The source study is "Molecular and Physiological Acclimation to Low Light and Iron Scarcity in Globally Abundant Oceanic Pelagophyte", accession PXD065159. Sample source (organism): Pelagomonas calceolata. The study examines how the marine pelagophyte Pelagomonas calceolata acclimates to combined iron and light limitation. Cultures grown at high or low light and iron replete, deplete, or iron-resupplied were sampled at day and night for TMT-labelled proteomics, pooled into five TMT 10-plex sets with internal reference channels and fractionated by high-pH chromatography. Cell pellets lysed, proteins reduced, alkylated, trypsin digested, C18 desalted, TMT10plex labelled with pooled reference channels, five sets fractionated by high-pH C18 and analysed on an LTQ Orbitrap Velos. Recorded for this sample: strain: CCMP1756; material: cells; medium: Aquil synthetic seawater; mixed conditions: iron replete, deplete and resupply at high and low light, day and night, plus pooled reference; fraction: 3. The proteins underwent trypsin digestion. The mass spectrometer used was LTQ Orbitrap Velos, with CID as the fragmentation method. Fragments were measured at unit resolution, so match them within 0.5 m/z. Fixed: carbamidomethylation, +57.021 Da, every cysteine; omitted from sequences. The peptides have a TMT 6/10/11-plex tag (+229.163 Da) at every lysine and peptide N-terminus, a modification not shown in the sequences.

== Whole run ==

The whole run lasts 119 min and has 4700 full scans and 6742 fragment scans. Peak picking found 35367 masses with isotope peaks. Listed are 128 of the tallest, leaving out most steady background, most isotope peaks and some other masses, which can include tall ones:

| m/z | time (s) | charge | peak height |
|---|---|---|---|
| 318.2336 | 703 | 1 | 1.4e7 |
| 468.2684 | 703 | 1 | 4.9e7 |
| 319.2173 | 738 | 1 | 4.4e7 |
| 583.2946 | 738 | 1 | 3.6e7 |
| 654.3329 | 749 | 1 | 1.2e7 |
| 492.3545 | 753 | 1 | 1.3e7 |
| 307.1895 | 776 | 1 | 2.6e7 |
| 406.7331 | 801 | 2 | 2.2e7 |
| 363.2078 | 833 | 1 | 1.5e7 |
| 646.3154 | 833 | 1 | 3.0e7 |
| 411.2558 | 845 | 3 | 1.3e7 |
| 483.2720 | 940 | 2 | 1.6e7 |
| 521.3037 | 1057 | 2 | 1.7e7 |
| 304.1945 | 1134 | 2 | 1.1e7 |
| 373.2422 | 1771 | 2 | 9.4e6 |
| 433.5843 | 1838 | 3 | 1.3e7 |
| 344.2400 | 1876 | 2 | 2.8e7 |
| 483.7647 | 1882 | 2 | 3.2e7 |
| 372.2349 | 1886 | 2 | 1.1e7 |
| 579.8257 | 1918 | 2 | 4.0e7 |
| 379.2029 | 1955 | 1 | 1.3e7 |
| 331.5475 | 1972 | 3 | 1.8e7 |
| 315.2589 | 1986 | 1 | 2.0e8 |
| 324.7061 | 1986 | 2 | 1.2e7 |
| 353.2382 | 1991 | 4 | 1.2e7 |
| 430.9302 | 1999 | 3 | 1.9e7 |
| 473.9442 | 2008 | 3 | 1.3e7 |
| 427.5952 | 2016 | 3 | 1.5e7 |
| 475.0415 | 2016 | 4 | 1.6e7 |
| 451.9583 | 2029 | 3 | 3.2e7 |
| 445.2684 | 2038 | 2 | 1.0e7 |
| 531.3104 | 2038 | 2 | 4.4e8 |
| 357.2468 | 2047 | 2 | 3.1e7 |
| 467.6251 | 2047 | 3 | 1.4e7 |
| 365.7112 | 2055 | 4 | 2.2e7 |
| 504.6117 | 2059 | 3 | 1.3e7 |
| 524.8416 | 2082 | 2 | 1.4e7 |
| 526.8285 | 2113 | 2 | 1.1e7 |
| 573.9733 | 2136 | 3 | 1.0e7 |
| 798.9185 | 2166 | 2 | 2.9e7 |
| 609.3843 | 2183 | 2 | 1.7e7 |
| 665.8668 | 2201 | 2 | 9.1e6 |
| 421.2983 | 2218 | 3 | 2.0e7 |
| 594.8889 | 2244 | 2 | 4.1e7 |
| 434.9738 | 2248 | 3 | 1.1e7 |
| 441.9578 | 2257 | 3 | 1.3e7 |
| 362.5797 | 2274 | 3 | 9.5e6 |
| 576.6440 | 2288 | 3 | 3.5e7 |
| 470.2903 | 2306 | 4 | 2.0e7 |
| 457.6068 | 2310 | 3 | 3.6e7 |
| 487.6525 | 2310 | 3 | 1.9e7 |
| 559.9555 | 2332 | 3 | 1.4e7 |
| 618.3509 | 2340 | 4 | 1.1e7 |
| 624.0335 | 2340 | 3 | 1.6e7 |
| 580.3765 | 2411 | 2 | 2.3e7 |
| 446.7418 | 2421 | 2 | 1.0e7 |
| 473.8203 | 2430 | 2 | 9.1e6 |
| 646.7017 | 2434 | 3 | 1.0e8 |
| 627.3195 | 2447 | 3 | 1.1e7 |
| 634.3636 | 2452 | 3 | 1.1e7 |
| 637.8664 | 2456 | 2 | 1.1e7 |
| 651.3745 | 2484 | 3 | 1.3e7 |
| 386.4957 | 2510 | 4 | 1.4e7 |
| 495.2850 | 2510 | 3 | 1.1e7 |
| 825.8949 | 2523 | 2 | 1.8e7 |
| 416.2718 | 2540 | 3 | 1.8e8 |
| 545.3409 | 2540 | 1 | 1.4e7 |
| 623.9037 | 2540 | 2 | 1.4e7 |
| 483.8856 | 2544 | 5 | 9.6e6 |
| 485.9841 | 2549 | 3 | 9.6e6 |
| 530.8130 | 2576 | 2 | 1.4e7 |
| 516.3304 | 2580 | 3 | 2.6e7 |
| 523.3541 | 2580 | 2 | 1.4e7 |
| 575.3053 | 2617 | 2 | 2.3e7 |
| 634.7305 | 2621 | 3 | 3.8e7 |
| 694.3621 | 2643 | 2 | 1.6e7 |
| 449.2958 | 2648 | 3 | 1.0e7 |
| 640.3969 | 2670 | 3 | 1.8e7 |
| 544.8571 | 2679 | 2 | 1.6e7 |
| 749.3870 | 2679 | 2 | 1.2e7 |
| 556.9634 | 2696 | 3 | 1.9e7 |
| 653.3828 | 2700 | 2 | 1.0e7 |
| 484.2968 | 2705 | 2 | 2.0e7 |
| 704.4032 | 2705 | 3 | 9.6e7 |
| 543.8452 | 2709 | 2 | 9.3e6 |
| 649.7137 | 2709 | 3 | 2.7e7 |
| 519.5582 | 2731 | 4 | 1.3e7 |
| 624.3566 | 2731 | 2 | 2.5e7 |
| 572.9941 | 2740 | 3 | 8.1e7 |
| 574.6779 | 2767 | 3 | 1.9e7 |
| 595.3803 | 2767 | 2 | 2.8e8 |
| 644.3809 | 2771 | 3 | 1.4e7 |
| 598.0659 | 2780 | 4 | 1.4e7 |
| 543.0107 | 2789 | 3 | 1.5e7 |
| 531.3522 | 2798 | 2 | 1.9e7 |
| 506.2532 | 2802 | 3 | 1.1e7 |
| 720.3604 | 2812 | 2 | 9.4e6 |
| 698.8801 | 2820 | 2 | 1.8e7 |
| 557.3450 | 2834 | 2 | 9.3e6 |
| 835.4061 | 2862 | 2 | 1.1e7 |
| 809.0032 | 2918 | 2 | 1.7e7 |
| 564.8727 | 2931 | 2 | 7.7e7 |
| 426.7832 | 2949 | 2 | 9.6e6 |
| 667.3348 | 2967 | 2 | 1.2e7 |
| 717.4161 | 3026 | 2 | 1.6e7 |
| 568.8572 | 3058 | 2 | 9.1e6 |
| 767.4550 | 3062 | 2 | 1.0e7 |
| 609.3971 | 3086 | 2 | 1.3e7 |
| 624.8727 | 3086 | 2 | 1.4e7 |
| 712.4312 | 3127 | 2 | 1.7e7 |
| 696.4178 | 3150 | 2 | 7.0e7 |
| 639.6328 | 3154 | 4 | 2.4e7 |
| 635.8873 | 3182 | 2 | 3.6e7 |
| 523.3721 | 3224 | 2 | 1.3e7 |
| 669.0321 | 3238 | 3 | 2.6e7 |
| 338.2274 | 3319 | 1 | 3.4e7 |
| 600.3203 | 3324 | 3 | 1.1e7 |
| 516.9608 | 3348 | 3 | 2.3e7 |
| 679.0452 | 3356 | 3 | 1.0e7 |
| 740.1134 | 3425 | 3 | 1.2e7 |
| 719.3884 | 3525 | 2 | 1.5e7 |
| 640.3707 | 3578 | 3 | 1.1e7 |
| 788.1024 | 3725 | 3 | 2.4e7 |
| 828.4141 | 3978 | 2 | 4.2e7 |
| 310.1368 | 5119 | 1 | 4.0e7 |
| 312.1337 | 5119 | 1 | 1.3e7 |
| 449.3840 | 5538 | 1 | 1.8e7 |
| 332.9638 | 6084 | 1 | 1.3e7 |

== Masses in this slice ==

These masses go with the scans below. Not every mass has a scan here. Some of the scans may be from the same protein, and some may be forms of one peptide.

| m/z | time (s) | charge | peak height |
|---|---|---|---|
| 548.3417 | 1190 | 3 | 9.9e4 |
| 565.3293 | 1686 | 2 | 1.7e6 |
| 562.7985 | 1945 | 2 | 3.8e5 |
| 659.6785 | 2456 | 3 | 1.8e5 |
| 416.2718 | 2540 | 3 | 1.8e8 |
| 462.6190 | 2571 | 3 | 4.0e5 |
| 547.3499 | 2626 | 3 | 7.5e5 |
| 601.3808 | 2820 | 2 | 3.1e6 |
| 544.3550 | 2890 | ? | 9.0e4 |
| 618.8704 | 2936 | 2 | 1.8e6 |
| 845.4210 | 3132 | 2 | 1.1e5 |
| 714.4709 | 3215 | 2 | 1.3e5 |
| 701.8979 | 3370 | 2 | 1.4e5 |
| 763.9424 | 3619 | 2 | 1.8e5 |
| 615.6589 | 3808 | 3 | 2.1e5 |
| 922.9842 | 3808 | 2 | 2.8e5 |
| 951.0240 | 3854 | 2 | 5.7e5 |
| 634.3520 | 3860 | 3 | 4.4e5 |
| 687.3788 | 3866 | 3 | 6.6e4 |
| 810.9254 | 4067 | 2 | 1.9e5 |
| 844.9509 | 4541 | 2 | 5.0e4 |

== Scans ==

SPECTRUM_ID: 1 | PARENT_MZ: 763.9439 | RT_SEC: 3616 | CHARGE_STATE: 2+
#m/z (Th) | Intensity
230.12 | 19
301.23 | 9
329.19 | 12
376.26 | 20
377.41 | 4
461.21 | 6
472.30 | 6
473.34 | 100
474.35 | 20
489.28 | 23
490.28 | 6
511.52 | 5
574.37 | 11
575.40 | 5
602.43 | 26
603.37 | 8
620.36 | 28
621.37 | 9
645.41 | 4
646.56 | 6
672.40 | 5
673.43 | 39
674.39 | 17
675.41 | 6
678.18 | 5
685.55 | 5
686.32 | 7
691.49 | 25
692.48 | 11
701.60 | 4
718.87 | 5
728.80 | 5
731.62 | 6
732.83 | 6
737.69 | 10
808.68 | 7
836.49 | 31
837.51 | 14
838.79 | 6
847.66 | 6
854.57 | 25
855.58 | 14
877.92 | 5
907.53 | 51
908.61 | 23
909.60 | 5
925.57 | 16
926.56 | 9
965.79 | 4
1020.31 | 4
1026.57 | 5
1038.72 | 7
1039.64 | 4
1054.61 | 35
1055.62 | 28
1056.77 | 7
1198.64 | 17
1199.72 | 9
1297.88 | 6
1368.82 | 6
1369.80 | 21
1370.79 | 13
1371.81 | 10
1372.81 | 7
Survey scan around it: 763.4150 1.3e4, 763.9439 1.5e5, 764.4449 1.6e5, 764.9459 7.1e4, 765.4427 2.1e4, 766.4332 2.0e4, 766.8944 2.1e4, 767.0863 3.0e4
Interpreted peaks: 376.26 is y1+, 473.34 is y2+, 620.36 is y3+, 691.49 is y4+, 854.57 is y5+, 925.57 is y6+, 1038.72 is y7+, 1198.64 is y8+, 329.19 is b1+, 489.28 is b2+, 602.43 is b3+, 673.43 is b4+, 836.49 is b5+, 907.53 is b6+, 1054.61 is b7+, 472.30 is b2-NH3+, 301.23 is a1+, 461.21 is a2+, 574.37 is a3+, 645.41 is a4+, 1026.57 is a7+, 377.41 is y1+ M+1, 474.35 is y2+ M+1, 490.28 is b2+ M+1, 621.37 is y3+ M+1, 674.39 is b4+ M+1, 692.48 is y4+ M+1, 855.58 is y5+ M+1, 908.61 is b6+ M+1, 926.56 is y6+ M+1, 1039.64 is y7+ M+1, 1055.62 is b7+ M+1, 1199.72 is y8+ M+1
Ranking:
  VCLAYAFPK [99%]

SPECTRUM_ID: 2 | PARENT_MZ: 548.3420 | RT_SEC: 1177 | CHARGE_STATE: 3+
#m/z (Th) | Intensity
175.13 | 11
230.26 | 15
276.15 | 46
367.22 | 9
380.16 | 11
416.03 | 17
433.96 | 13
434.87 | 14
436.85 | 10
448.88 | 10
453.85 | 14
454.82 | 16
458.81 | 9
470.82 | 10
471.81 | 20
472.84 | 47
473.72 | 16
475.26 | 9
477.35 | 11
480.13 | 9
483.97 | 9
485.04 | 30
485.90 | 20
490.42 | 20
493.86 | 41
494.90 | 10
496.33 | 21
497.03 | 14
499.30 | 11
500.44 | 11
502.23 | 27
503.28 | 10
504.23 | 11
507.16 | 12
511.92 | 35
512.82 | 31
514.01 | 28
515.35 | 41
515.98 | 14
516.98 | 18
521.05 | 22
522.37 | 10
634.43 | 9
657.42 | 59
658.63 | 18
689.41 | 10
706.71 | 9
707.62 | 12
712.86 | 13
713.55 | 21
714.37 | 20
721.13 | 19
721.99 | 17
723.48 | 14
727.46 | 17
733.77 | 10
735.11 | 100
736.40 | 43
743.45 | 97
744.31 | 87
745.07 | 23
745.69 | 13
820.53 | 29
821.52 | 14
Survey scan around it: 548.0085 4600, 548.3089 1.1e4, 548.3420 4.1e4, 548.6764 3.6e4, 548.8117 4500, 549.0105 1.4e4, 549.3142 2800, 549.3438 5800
Interpreted peaks: 175.13 is y1+, 657.42 is y7+, 416.03 is b4++, 706.71 is b10++, 735.11 is b11++
Ranking:
  KATARPVTAGGR [55%]

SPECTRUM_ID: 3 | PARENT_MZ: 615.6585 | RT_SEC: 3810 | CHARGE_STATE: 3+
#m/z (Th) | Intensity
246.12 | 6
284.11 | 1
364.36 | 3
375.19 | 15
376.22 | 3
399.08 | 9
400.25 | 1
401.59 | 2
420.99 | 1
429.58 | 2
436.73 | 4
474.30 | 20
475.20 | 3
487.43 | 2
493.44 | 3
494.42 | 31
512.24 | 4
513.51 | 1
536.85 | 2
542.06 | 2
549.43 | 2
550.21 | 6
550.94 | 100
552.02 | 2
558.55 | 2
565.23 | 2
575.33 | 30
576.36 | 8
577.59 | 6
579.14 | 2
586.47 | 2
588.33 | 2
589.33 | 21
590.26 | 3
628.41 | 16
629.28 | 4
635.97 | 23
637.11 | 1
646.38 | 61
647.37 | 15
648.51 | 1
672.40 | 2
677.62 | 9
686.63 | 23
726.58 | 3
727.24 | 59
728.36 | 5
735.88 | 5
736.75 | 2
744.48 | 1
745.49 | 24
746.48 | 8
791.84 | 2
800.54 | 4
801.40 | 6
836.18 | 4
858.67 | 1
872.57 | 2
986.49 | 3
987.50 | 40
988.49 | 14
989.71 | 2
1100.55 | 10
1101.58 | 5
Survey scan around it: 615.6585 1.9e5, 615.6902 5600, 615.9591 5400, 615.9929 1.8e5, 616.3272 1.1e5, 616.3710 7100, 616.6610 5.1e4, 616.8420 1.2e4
Interpreted peaks: 246.12 is y2+, 375.19 is y3+, 474.30 is y4+, 575.33 is y5+, 646.38 is y6+, 745.49 is y7+, 589.33 is b3+, 801.40 is b5+, 872.57 is b6+, 987.50 is b7+, 494.42 is b7++, 1100.55 is b8+, 550.94 is b8++, 635.97 is b10++, 686.63 is b11++, 735.88 is b12++, 800.54 is b13++, 836.18 is b14++, 628.41 is y6-H2O+, 364.36 is y7-H2O++, 677.62 is b11-H2O++, 727.24 is b12-H2O++, 376.22 is y3+ M+1, 475.20 is y4+ M+1, 576.36 is y5+ M+1, 590.26 is b3+ M+1, 629.28 is y6-H2O+ M+1, 647.37 is y6+ M+1, 746.48 is y7+ M+1, 988.49 is b7+ M+1, 1101.58 is b8+ M+1
Ranking:
  DIMPDADLVATVEAR [99%]

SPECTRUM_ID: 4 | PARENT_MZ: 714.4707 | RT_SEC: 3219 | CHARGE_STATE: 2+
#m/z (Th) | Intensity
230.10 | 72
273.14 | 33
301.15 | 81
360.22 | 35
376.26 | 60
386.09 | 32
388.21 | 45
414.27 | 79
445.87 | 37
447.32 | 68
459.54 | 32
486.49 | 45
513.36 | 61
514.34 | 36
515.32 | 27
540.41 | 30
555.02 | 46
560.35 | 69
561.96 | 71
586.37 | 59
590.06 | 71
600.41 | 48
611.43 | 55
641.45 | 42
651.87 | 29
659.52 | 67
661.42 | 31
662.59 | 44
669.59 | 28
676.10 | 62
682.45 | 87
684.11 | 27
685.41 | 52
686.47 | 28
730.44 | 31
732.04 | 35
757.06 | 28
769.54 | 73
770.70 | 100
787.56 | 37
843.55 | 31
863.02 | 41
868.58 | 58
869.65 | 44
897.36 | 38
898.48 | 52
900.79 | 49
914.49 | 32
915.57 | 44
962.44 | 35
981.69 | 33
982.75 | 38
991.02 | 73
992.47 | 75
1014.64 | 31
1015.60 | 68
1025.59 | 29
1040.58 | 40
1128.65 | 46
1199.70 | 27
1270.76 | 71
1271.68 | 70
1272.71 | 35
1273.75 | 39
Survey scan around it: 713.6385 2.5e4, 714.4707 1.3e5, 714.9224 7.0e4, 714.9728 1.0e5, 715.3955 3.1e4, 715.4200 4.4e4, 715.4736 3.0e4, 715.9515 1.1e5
Interpreted peaks: 376.26 is y1+, 447.32 is y2+, 560.35 is y3+, 659.52 is y4+, 787.56 is y5+, 915.57 is y6+, 1014.64 is y7+, 301.15 is b1+, 414.27 is b2+, 513.36 is b3+, 641.45 is b4+, 769.54 is b5+, 868.58 is b6+, 981.69 is b7+, 273.14 is a1+
Ranking:
  ALVQQVIAK [99%]

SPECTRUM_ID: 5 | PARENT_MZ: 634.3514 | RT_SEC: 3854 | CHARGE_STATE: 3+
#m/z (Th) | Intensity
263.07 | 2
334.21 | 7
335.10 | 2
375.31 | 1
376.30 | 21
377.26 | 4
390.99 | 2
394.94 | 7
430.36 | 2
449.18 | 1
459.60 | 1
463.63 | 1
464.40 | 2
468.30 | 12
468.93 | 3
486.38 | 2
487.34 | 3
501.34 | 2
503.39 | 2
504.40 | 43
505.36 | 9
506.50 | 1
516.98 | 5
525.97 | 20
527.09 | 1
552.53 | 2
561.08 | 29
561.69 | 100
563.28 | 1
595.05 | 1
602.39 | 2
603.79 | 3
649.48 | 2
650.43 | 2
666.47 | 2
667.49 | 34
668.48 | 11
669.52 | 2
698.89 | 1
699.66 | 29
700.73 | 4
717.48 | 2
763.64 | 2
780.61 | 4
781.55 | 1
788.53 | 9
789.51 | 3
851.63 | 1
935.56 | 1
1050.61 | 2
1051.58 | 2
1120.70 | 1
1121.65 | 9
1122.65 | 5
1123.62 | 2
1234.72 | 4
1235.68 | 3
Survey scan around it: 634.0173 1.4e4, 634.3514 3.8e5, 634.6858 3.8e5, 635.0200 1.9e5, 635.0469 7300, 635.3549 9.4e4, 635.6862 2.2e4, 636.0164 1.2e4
Interpreted peaks: 376.30 is y1+, 504.40 is y2+, 667.49 is y3+, 334.21 is y3++, 780.61 is y4+, 430.36 is b2+, 501.34 is b3+, 717.48 is b5+, 788.53 is b6+, 394.94 is b6++, 935.56 is b7+, 468.30 is b7++, 1050.61 is b8+, 525.97 is b8++, 1121.65 is b9+, 561.69 is b9++, 1234.72 is b10+, 699.66 is b11++, 487.34 is y2-NH3+, 649.48 is y3-H2O+, 516.98 is b8-H2O++, 552.53 is b9-H2O++, 377.26 is y1+ M+1, 505.36 is y2+ M+1, 668.48 is y3+ M+1, 781.55 is y4+ M+1, 789.51 is b6+ M+1, 1051.58 is b8+ M+1, 1122.65 is b9+ M+1, 1235.68 is b10+ M+1
Ranking:
  TVATDAFDALYQK [99%]

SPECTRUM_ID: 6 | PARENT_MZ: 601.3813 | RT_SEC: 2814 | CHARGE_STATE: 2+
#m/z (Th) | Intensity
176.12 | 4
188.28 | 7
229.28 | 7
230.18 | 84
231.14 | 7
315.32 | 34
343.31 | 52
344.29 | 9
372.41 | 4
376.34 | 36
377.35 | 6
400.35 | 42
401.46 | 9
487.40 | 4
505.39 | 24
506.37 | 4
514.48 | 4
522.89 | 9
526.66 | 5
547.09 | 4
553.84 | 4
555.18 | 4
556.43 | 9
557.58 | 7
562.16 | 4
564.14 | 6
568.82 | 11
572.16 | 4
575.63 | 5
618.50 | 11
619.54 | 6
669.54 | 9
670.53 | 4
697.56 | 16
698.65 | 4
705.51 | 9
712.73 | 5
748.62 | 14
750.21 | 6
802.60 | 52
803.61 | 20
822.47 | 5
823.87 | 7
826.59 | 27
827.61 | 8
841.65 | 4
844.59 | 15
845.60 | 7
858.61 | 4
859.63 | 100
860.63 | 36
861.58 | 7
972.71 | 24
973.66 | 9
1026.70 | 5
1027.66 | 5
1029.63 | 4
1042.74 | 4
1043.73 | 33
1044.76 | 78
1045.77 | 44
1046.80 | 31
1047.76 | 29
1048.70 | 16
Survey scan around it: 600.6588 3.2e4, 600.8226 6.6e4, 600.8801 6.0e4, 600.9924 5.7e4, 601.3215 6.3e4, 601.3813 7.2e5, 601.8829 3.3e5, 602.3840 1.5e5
Interpreted peaks: 376.34 is y1+, 505.39 is y2+, 618.50 is y3+, 705.51 is y4+, 802.60 is y5+, 859.63 is y6+, 343.31 is b1+, 400.35 is b2+, 697.56 is b5+, 826.59 is b6+, 487.40 is y2-H2O+, 841.65 is y6-H2O+, 315.32 is a1+, 372.41 is a2+, 556.43 is a4+, 669.54 is a5+, 377.35 is y1+ M+1, 401.46 is b2+ M+1, 506.37 is y2+ M+1, 698.65 is b5+ M+1, 803.61 is y5+ M+1, 827.61 is b6+ M+1, 860.63 is y6+ M+1
Ranking:
  LGPSLEK [99%]

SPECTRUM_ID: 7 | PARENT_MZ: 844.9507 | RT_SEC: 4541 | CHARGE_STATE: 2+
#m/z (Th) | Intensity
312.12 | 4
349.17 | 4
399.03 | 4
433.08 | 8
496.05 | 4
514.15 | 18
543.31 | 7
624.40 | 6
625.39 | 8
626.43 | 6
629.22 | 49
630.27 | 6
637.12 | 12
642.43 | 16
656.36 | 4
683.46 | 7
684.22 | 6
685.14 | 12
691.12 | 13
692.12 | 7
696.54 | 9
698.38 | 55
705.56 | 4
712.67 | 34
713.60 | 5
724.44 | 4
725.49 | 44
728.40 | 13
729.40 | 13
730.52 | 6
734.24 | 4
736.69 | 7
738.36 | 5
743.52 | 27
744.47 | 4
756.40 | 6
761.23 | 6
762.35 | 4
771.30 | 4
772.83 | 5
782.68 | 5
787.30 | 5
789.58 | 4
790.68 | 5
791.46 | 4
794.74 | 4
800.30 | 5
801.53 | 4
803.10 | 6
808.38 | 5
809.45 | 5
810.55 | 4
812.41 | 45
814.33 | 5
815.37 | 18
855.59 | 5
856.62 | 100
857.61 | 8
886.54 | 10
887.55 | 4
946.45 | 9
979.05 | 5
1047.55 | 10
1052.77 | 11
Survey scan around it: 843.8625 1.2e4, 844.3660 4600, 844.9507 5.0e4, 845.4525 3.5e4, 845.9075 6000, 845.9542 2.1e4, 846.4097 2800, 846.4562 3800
Interpreted peaks: 637.12 is y5+, 946.45 is y8+, 1047.55 is y9+, 543.31 is b3+, 642.43 is b4+, 743.52 is b5+, 856.62 is b6+, 1052.77 is b8+, 815.37 is y7-H2O+, 624.40 is b4-H2O+, 725.49 is b5-H2O+, 744.47 is b5+ M+1, 857.61 is b6+ M+1
Ranking:
  LLSVTLPVDSDDW [99%]

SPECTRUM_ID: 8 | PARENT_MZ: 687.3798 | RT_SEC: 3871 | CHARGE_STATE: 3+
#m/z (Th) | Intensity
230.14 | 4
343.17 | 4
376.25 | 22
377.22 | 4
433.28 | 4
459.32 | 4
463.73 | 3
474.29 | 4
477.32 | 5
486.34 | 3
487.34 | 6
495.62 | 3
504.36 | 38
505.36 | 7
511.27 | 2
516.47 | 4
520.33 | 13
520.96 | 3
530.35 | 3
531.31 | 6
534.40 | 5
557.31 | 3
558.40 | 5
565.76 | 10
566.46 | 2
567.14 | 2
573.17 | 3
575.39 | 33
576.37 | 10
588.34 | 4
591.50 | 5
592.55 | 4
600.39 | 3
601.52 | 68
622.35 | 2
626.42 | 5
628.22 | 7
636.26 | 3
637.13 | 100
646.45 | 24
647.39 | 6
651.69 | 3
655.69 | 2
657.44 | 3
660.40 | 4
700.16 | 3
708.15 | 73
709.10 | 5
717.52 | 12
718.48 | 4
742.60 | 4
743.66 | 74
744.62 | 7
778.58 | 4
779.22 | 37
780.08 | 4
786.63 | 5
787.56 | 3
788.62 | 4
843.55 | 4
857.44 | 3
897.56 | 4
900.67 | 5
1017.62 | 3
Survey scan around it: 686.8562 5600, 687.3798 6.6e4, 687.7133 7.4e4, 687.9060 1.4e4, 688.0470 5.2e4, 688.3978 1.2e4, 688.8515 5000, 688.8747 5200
Interpreted peaks: 376.25 is y1+, 504.36 is y2+, 575.39 is y3+, 646.45 is y4+, 717.52 is y5+, 600.39 is b4+, 857.44 is b7+, 1017.62 is b8+, 565.76 is b9++, 601.52 is b10++, 637.13 is b11++, 708.15 is b13++, 743.66 is b14++, 779.22 is b15++, 486.34 is y2-H2O+, 487.34 is y2-NH3+, 558.40 is y3-NH3+, 377.22 is y1+ M+1, 505.36 is y2+ M+1, 576.37 is y3+ M+1, 647.39 is y4+ M+1, 718.48 is y5+ M+1
Ranking:
  AALDAADCIAAAAAAQK [99%]

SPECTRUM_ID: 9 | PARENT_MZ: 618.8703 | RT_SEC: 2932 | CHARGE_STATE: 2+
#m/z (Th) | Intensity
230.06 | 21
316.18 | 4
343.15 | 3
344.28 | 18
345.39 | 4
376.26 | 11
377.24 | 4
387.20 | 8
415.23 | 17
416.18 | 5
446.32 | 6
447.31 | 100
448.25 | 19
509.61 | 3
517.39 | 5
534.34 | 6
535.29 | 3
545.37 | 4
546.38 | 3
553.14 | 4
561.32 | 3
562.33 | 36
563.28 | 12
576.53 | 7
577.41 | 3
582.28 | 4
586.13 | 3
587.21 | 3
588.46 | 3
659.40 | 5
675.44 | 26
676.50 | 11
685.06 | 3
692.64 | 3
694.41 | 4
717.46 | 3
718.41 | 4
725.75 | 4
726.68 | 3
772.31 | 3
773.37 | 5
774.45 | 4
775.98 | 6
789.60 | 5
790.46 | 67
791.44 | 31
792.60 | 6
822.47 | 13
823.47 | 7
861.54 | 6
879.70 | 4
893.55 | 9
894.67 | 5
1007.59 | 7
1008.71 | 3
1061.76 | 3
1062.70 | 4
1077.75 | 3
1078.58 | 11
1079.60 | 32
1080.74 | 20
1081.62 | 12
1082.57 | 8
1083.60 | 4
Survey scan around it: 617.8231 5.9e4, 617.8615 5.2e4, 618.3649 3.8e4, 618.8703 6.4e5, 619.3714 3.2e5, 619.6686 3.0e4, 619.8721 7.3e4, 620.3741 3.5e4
Interpreted peaks: 376.26 is y1+, 447.31 is y2+, 822.47 is y5+, 893.55 is y6+, 344.28 is b1+, 415.23 is b2+, 790.46 is b5+, 861.54 is b6+, 773.37 is b5-NH3+, 316.18 is a1+, 387.20 is a2+, 534.34 is a3+, 562.33 is y3+ or b3+, 675.44 is y4+ or b4+, 377.24 is y1+ M+1, 416.18 is b2+ M+1, 448.25 is y2+ M+1, 791.44 is b5+ M+1, 823.47 is y5+ M+1, 894.67 is y6+ M+1
Ranking:
  NAFLDAK [85%]

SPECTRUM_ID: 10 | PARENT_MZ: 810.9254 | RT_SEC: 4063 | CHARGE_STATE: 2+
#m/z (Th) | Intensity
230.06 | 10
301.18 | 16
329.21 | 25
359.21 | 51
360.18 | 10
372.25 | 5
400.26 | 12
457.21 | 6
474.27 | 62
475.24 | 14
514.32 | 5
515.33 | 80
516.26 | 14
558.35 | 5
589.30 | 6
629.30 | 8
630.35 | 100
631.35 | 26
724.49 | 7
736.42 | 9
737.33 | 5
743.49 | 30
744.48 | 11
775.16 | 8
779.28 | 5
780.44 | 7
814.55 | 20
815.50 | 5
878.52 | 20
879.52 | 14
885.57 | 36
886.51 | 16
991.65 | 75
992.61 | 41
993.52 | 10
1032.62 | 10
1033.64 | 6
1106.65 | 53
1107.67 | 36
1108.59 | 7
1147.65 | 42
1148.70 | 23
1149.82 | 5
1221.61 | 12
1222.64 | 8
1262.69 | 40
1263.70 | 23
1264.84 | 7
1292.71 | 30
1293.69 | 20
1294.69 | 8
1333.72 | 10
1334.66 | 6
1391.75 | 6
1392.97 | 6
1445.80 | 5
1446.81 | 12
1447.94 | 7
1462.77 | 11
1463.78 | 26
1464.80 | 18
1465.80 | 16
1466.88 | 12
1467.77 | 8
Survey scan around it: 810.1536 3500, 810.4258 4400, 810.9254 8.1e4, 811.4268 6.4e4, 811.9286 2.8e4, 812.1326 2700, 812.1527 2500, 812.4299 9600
Interpreted peaks: 359.21 is y3+, 474.27 is y4+, 589.30 is y5+, 736.42 is y6+, 878.52 is y8+, 991.65 is y9+, 1106.65 is y10+, 1221.61 is y11+, 1292.71 is y12+, 329.21 is b1+, 400.26 is b2+, 515.33 is b3+, 630.35 is b4+, 743.49 is b5+, 814.55 is b6+, 885.57 is b7+, 1032.62 is b8+, 1147.65 is b9+, 1262.69 is b10+, 1333.72 is b11+, 1446.81 is b12+, 301.18 is a1+, 372.25 is a2+, 360.18 is y3+ M+1, 475.24 is y4+ M+1, 516.26 is b3+ M+1, 631.35 is b4+ M+1, 737.33 is y6+ M+1, 744.48 is b5+ M+1, 815.50 is b6+ M+1, 886.51 is b7+ M+1, 992.61 is y9+ M+1, 1033.64 is b8+ M+1, 1107.67 is y10+ M+1, 1148.70 is b9+ M+1, 1222.64 is y11+ M+1, 1263.70 is b10+ M+1, 1293.69 is y12+ M+1, 1334.66 is b11+ M+1, 1447.94 is b12+ M+1
Ranking:
  VADDLAAFDDALR [99%]

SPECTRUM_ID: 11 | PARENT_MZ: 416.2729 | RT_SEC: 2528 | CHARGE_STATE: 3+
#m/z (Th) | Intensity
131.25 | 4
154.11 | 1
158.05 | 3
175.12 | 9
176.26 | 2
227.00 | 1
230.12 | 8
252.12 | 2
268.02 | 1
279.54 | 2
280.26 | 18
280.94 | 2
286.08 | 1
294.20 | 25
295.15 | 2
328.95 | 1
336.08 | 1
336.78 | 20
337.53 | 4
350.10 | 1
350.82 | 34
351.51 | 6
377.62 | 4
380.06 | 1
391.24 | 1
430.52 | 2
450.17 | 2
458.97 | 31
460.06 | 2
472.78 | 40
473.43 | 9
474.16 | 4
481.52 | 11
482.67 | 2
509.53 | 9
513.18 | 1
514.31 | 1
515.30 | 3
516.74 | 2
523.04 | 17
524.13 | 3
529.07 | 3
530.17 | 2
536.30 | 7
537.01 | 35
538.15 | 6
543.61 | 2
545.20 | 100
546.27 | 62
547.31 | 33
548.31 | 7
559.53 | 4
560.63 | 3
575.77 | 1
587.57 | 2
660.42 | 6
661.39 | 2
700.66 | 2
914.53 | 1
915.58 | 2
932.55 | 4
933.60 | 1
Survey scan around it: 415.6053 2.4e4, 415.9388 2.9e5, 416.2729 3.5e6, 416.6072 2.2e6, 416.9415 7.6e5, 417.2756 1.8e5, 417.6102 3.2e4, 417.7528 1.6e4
Interpreted peaks: nothing assigned
Ranking: unassigned

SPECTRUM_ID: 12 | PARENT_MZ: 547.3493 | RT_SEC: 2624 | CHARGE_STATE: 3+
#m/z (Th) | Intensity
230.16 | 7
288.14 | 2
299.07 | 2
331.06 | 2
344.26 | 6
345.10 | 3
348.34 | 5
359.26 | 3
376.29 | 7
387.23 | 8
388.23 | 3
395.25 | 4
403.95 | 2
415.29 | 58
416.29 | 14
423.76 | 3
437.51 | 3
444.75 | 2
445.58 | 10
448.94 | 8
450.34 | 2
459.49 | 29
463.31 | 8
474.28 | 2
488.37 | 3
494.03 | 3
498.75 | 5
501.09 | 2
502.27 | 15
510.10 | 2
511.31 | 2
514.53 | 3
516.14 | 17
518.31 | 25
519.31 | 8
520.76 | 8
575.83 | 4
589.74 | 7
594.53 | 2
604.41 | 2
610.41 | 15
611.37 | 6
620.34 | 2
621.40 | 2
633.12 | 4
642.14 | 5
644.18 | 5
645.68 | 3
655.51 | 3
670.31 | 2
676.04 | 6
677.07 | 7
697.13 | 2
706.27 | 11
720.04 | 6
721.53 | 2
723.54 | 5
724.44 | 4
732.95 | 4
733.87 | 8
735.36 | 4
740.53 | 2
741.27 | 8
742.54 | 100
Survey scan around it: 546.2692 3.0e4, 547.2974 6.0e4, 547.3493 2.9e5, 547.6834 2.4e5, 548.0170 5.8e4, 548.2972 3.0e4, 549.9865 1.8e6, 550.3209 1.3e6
Interpreted peaks: 376.29 is y1+, 463.31 is y2+, 610.41 is y3+, 723.54 is y4+, 459.49 is b4++, 516.14 is b5++, 611.37 is y3+ M+1
Ranking:
  TKTQIFSK [99%]

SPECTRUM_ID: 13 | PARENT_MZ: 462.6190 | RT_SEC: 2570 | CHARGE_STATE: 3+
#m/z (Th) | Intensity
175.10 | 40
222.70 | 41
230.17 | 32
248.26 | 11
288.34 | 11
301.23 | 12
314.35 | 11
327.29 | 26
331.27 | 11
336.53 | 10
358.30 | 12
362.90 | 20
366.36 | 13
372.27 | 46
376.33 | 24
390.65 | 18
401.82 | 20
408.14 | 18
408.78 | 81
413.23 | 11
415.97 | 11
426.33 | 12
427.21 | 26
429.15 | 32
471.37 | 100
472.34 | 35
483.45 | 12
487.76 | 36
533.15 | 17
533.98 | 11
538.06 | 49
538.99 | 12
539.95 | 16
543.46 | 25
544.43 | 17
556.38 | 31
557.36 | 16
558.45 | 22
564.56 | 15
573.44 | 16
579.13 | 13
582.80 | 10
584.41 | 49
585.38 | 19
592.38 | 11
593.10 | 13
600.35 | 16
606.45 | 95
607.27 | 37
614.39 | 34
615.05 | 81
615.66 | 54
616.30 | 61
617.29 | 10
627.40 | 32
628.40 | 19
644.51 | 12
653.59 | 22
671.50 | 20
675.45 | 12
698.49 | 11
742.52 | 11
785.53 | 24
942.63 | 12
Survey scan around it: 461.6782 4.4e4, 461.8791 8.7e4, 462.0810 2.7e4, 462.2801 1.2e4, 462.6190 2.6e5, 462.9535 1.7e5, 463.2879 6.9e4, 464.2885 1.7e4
Interpreted peaks: 175.10 is y1+, 331.27 is y2+, 222.70 is y3++, 573.44 is y4+, 644.51 is y5+, 358.30 is y6++, 401.82 is y7++, 543.46 is y10++, 301.23 is b1+, 372.27 is b2+, 471.37 is b3+, 584.41 is b4+, 671.50 is b5+, 336.53 is b5++, 742.52 is b6+, 942.63 is b8+, 606.45 is b10++, 426.33 is y3-H2O+, 362.90 is b6-H2O++ or y10+++, 472.34 is b3+ M+1, 585.38 is b4+ M+1
Ranking:
  AAVISAAELRR [99%]

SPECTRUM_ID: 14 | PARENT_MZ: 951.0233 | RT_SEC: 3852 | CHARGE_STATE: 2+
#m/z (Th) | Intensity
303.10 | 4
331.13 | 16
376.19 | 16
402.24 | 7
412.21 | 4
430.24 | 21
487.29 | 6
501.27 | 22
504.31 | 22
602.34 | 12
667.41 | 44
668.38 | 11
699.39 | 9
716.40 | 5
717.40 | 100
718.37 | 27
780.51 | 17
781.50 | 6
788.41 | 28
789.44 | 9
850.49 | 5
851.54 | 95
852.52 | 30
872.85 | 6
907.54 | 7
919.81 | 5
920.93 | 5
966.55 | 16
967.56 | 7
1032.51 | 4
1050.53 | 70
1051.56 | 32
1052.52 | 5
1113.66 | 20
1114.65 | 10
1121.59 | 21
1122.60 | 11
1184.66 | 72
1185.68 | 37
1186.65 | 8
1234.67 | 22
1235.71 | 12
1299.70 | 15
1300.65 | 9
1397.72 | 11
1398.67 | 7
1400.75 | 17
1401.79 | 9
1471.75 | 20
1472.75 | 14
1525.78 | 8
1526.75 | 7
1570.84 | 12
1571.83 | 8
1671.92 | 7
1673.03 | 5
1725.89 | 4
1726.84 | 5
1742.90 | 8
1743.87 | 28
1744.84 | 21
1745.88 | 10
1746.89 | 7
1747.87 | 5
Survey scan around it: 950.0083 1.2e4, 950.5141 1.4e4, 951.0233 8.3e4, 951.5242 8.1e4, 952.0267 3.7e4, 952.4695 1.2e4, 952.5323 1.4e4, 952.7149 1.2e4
The same neutral mass as scan 5, in a different charge state and at about the same time. Recurring here: scan 5's b6+, b8+, b9+, b10+, y1+, y2+, y3+ and y4+.
Interpreted peaks: 376.19 is y1+, 504.31 is y2+, 667.41 is y3+, 780.51 is y4+, 851.54 is y5+, 966.55 is y6+, 1113.66 is y7+, 1184.66 is y8+, 1299.70 is y9+, 1400.75 is y10+, 1471.75 is y11+, 1570.84 is y12+, 331.13 is b1+, 430.24 is b2+, 501.27 is b3+, 602.34 is b4+, 717.40 is b5+, 788.41 is b6+, 1050.53 is b8+, 1121.59 is b9+, 1234.67 is b10+, 1397.72 is b11+, 1525.78 is b12+, 487.29 is y2-NH3+, 412.21 is b2-H2O+, 699.39 is b5-H2O+, 1032.51 is b8-H2O+, 303.10 is a1+, 402.24 is a2+, 907.54 is a7+, 668.38 is y3+ M+1, 718.37 is b5+ M+1, 781.50 is y4+ M+1, 789.44 is b6+ M+1, 852.52 is y5+ M+1, 967.56 is y6+ M+1, 1051.56 is b8+ M+1, 1114.65 is y7+ M+1, 1122.60 is b9+ M+1, 1185.68 is y8+ M+1, 1235.71 is b10+ M+1, 1300.65 is y9+ M+1, 1398.67 is b11+ M+1, 1401.79 is y10+ M+1, 1472.75 is y11+ M+1, 1526.75 is b12+ M+1, 1571.83 is y12+ M+1
Ranking:
  TVATDAFDALYQK [99%]

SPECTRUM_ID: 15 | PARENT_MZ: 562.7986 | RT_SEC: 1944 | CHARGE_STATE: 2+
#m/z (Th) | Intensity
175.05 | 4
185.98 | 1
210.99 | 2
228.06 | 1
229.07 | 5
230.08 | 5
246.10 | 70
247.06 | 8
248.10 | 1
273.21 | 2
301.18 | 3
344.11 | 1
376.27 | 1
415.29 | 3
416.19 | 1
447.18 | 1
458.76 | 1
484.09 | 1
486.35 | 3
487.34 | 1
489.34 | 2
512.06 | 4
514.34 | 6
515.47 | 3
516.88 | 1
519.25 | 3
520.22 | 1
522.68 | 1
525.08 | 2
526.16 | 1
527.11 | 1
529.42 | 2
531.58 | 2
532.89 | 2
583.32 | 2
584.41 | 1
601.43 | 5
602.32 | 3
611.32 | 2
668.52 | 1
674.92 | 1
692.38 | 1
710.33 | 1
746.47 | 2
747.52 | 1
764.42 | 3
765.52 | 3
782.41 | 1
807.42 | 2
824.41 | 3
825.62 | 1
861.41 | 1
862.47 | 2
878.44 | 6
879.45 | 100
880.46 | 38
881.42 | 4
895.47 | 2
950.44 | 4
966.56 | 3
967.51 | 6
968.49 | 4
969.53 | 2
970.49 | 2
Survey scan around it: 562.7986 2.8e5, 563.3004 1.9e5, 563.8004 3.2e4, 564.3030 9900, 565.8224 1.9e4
Interpreted peaks: 175.05 is y1+, 246.10 is y2+, 611.32 is y5+, 824.41 is y7+, 301.18 is b1+, 415.29 is b2+, 514.34 is b3+, 601.43 is b4+, 764.42 is b5+, 879.45 is b6+, 950.44 is b7+, 229.07 is y2-NH3+, 862.47 is b6-NH3+, 486.35 is a3+, 416.19 is b2+ M+1, 515.47 is b3+ M+1, 602.32 is b4+ M+1, 880.46 is b6+ M+1
Ranking:
  ANVSYDAR [99%]

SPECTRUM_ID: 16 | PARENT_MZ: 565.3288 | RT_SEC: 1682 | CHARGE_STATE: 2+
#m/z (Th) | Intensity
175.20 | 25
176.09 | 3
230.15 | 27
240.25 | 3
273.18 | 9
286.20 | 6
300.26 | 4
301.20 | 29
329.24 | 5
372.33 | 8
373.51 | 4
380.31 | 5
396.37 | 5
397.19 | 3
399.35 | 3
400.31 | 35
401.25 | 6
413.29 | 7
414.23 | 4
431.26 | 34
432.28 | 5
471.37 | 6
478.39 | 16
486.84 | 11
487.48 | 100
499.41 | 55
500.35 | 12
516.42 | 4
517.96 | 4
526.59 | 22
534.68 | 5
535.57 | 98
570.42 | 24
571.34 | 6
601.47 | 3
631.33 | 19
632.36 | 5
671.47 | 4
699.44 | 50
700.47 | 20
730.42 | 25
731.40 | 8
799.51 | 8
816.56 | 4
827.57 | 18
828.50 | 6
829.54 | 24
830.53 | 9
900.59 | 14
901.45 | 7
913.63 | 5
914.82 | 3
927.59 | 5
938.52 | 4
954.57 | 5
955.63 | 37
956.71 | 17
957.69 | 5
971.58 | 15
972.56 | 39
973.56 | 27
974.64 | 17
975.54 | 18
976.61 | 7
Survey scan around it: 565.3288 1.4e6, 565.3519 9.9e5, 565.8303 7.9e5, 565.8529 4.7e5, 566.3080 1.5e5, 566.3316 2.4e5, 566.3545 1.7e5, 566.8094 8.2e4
Interpreted peaks: 175.20 is y1+, 431.26 is y3+, 631.33 is y5+, 730.42 is y6+, 829.54 is y7+, 301.20 is b1+, 400.31 is b2+, 499.41 is b3+, 570.42 is b4+, 699.44 is b5+, 827.57 is b6+, 955.63 is b7+, 286.20 is y2-NH3+, 413.29 is y3-H2O+, 938.52 is b7-NH3+, 273.18 is a1+, 372.33 is a2+, 471.37 is a3+, 671.47 is a5+, 799.51 is a6+, 927.59 is a7+, 401.25 is b2+ M+1, 432.28 is y3+ M+1, 500.35 is b3+ M+1, 571.34 is b4+ M+1, 632.36 is y5+ M+1, 700.47 is b5+ M+1, 731.40 is y6+ M+1, 828.50 is b6+ M+1, 830.53 is y7+ M+1, 956.71 is b7+ M+1
Ranking:
  AVVAEQQR [95%]

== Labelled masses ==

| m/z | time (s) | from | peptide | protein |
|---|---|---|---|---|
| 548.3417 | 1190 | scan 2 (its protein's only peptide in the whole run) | KATARPVTAGGR (uncertain) | Plectin/eS10 N-terminal domain-containing protein (A0A6U1IYL3), if the peptide is right (rests on one peptide) |
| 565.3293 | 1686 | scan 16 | AVVAEQQR | Mitochondrial import inner membrane translocase subunit (A0A8J2T0W3) |
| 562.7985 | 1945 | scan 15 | ANVSYDAR | Mercuric reductase (A0A7S4A7W2) |
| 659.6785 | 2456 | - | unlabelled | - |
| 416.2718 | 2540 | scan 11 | unlabelled | - |
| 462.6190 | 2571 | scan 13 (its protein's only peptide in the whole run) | AAVISAAELRR | Cilia- and flagella-associated protein 45 (A0A8J2SPE8) (rests on one peptide) |
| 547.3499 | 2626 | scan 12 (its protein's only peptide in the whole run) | TKTQIFSK | GOLD domain-containing protein (A0A7S4A416) (rests on one peptide) |
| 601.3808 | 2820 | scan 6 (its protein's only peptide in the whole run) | LGPSLEK | Uncharacterized protein (A0A7S3ZJU2) (rests on one peptide) |
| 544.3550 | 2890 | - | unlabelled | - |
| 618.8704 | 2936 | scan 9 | NAFLDAK | Mercuric reductase (A0A7S4A7W2) |
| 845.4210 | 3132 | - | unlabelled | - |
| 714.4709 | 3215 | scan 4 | ALVQQVIAK | Mitochondrial import inner membrane translocase subunit (A0A8J2T0W3) |
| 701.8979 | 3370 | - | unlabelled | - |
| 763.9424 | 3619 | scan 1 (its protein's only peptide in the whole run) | VCLAYAFPK | Peptidase M16 C-terminal domain-containing protein (A0A8J2WZ61) (rests on one peptide) |
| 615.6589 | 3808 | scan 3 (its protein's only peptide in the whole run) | DIMPDADLVATVEAR | Gfo/Idh/MocA-like oxidoreductase N-terminal domain-containing protein (A0A7S3ZN78) (rests on one peptide) |
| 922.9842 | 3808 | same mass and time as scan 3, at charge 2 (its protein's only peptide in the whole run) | DIMPDADLVATVEAR | Gfo/Idh/MocA-like oxidoreductase N-terminal domain-containing protein (A0A7S3ZN78) (rests on one peptide) |
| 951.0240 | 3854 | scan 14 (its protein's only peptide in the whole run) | TVATDAFDALYQK | Dihydrolipoamide acetyltransferase component of pyruvate dehydrogenase complex (A0A8J2SBT1) (rests on one peptide) |
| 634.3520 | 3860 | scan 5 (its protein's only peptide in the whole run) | TVATDAFDALYQK | Dihydrolipoamide acetyltransferase component of pyruvate dehydrogenase complex (A0A8J2SBT1) (rests on one peptide) |
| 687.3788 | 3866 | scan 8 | AALDAADCIAAAAAAQK | Uncharacterized protein (A0A8J2SDC4) |
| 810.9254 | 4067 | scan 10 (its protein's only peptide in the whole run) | VADDLAAFDDALR | Uncharacterized protein (A0A7S3ZQS2) (rests on one peptide) |
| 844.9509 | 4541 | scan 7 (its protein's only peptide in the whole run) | LLSVTLPVDSDDW | PIH1D1/2/3 CS-like domain-containing protein (A0A8J2SLQ7) (rests on one peptide) |

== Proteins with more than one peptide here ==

- Scans 4 and 16: 2 peptides of Mitochondrial import inner membrane translocase subunit (PECAL_6P17620, A0A8J2T0W3). These scans cover residues 67-83 of its 138 residues.
- Scans 9 and 15: 2 peptides of Mercuric reductase (PCAL00307_LOCUS22070, A0A7S4A7W2). These scans cover residues 423-430 and 472-478 of its 625 residues.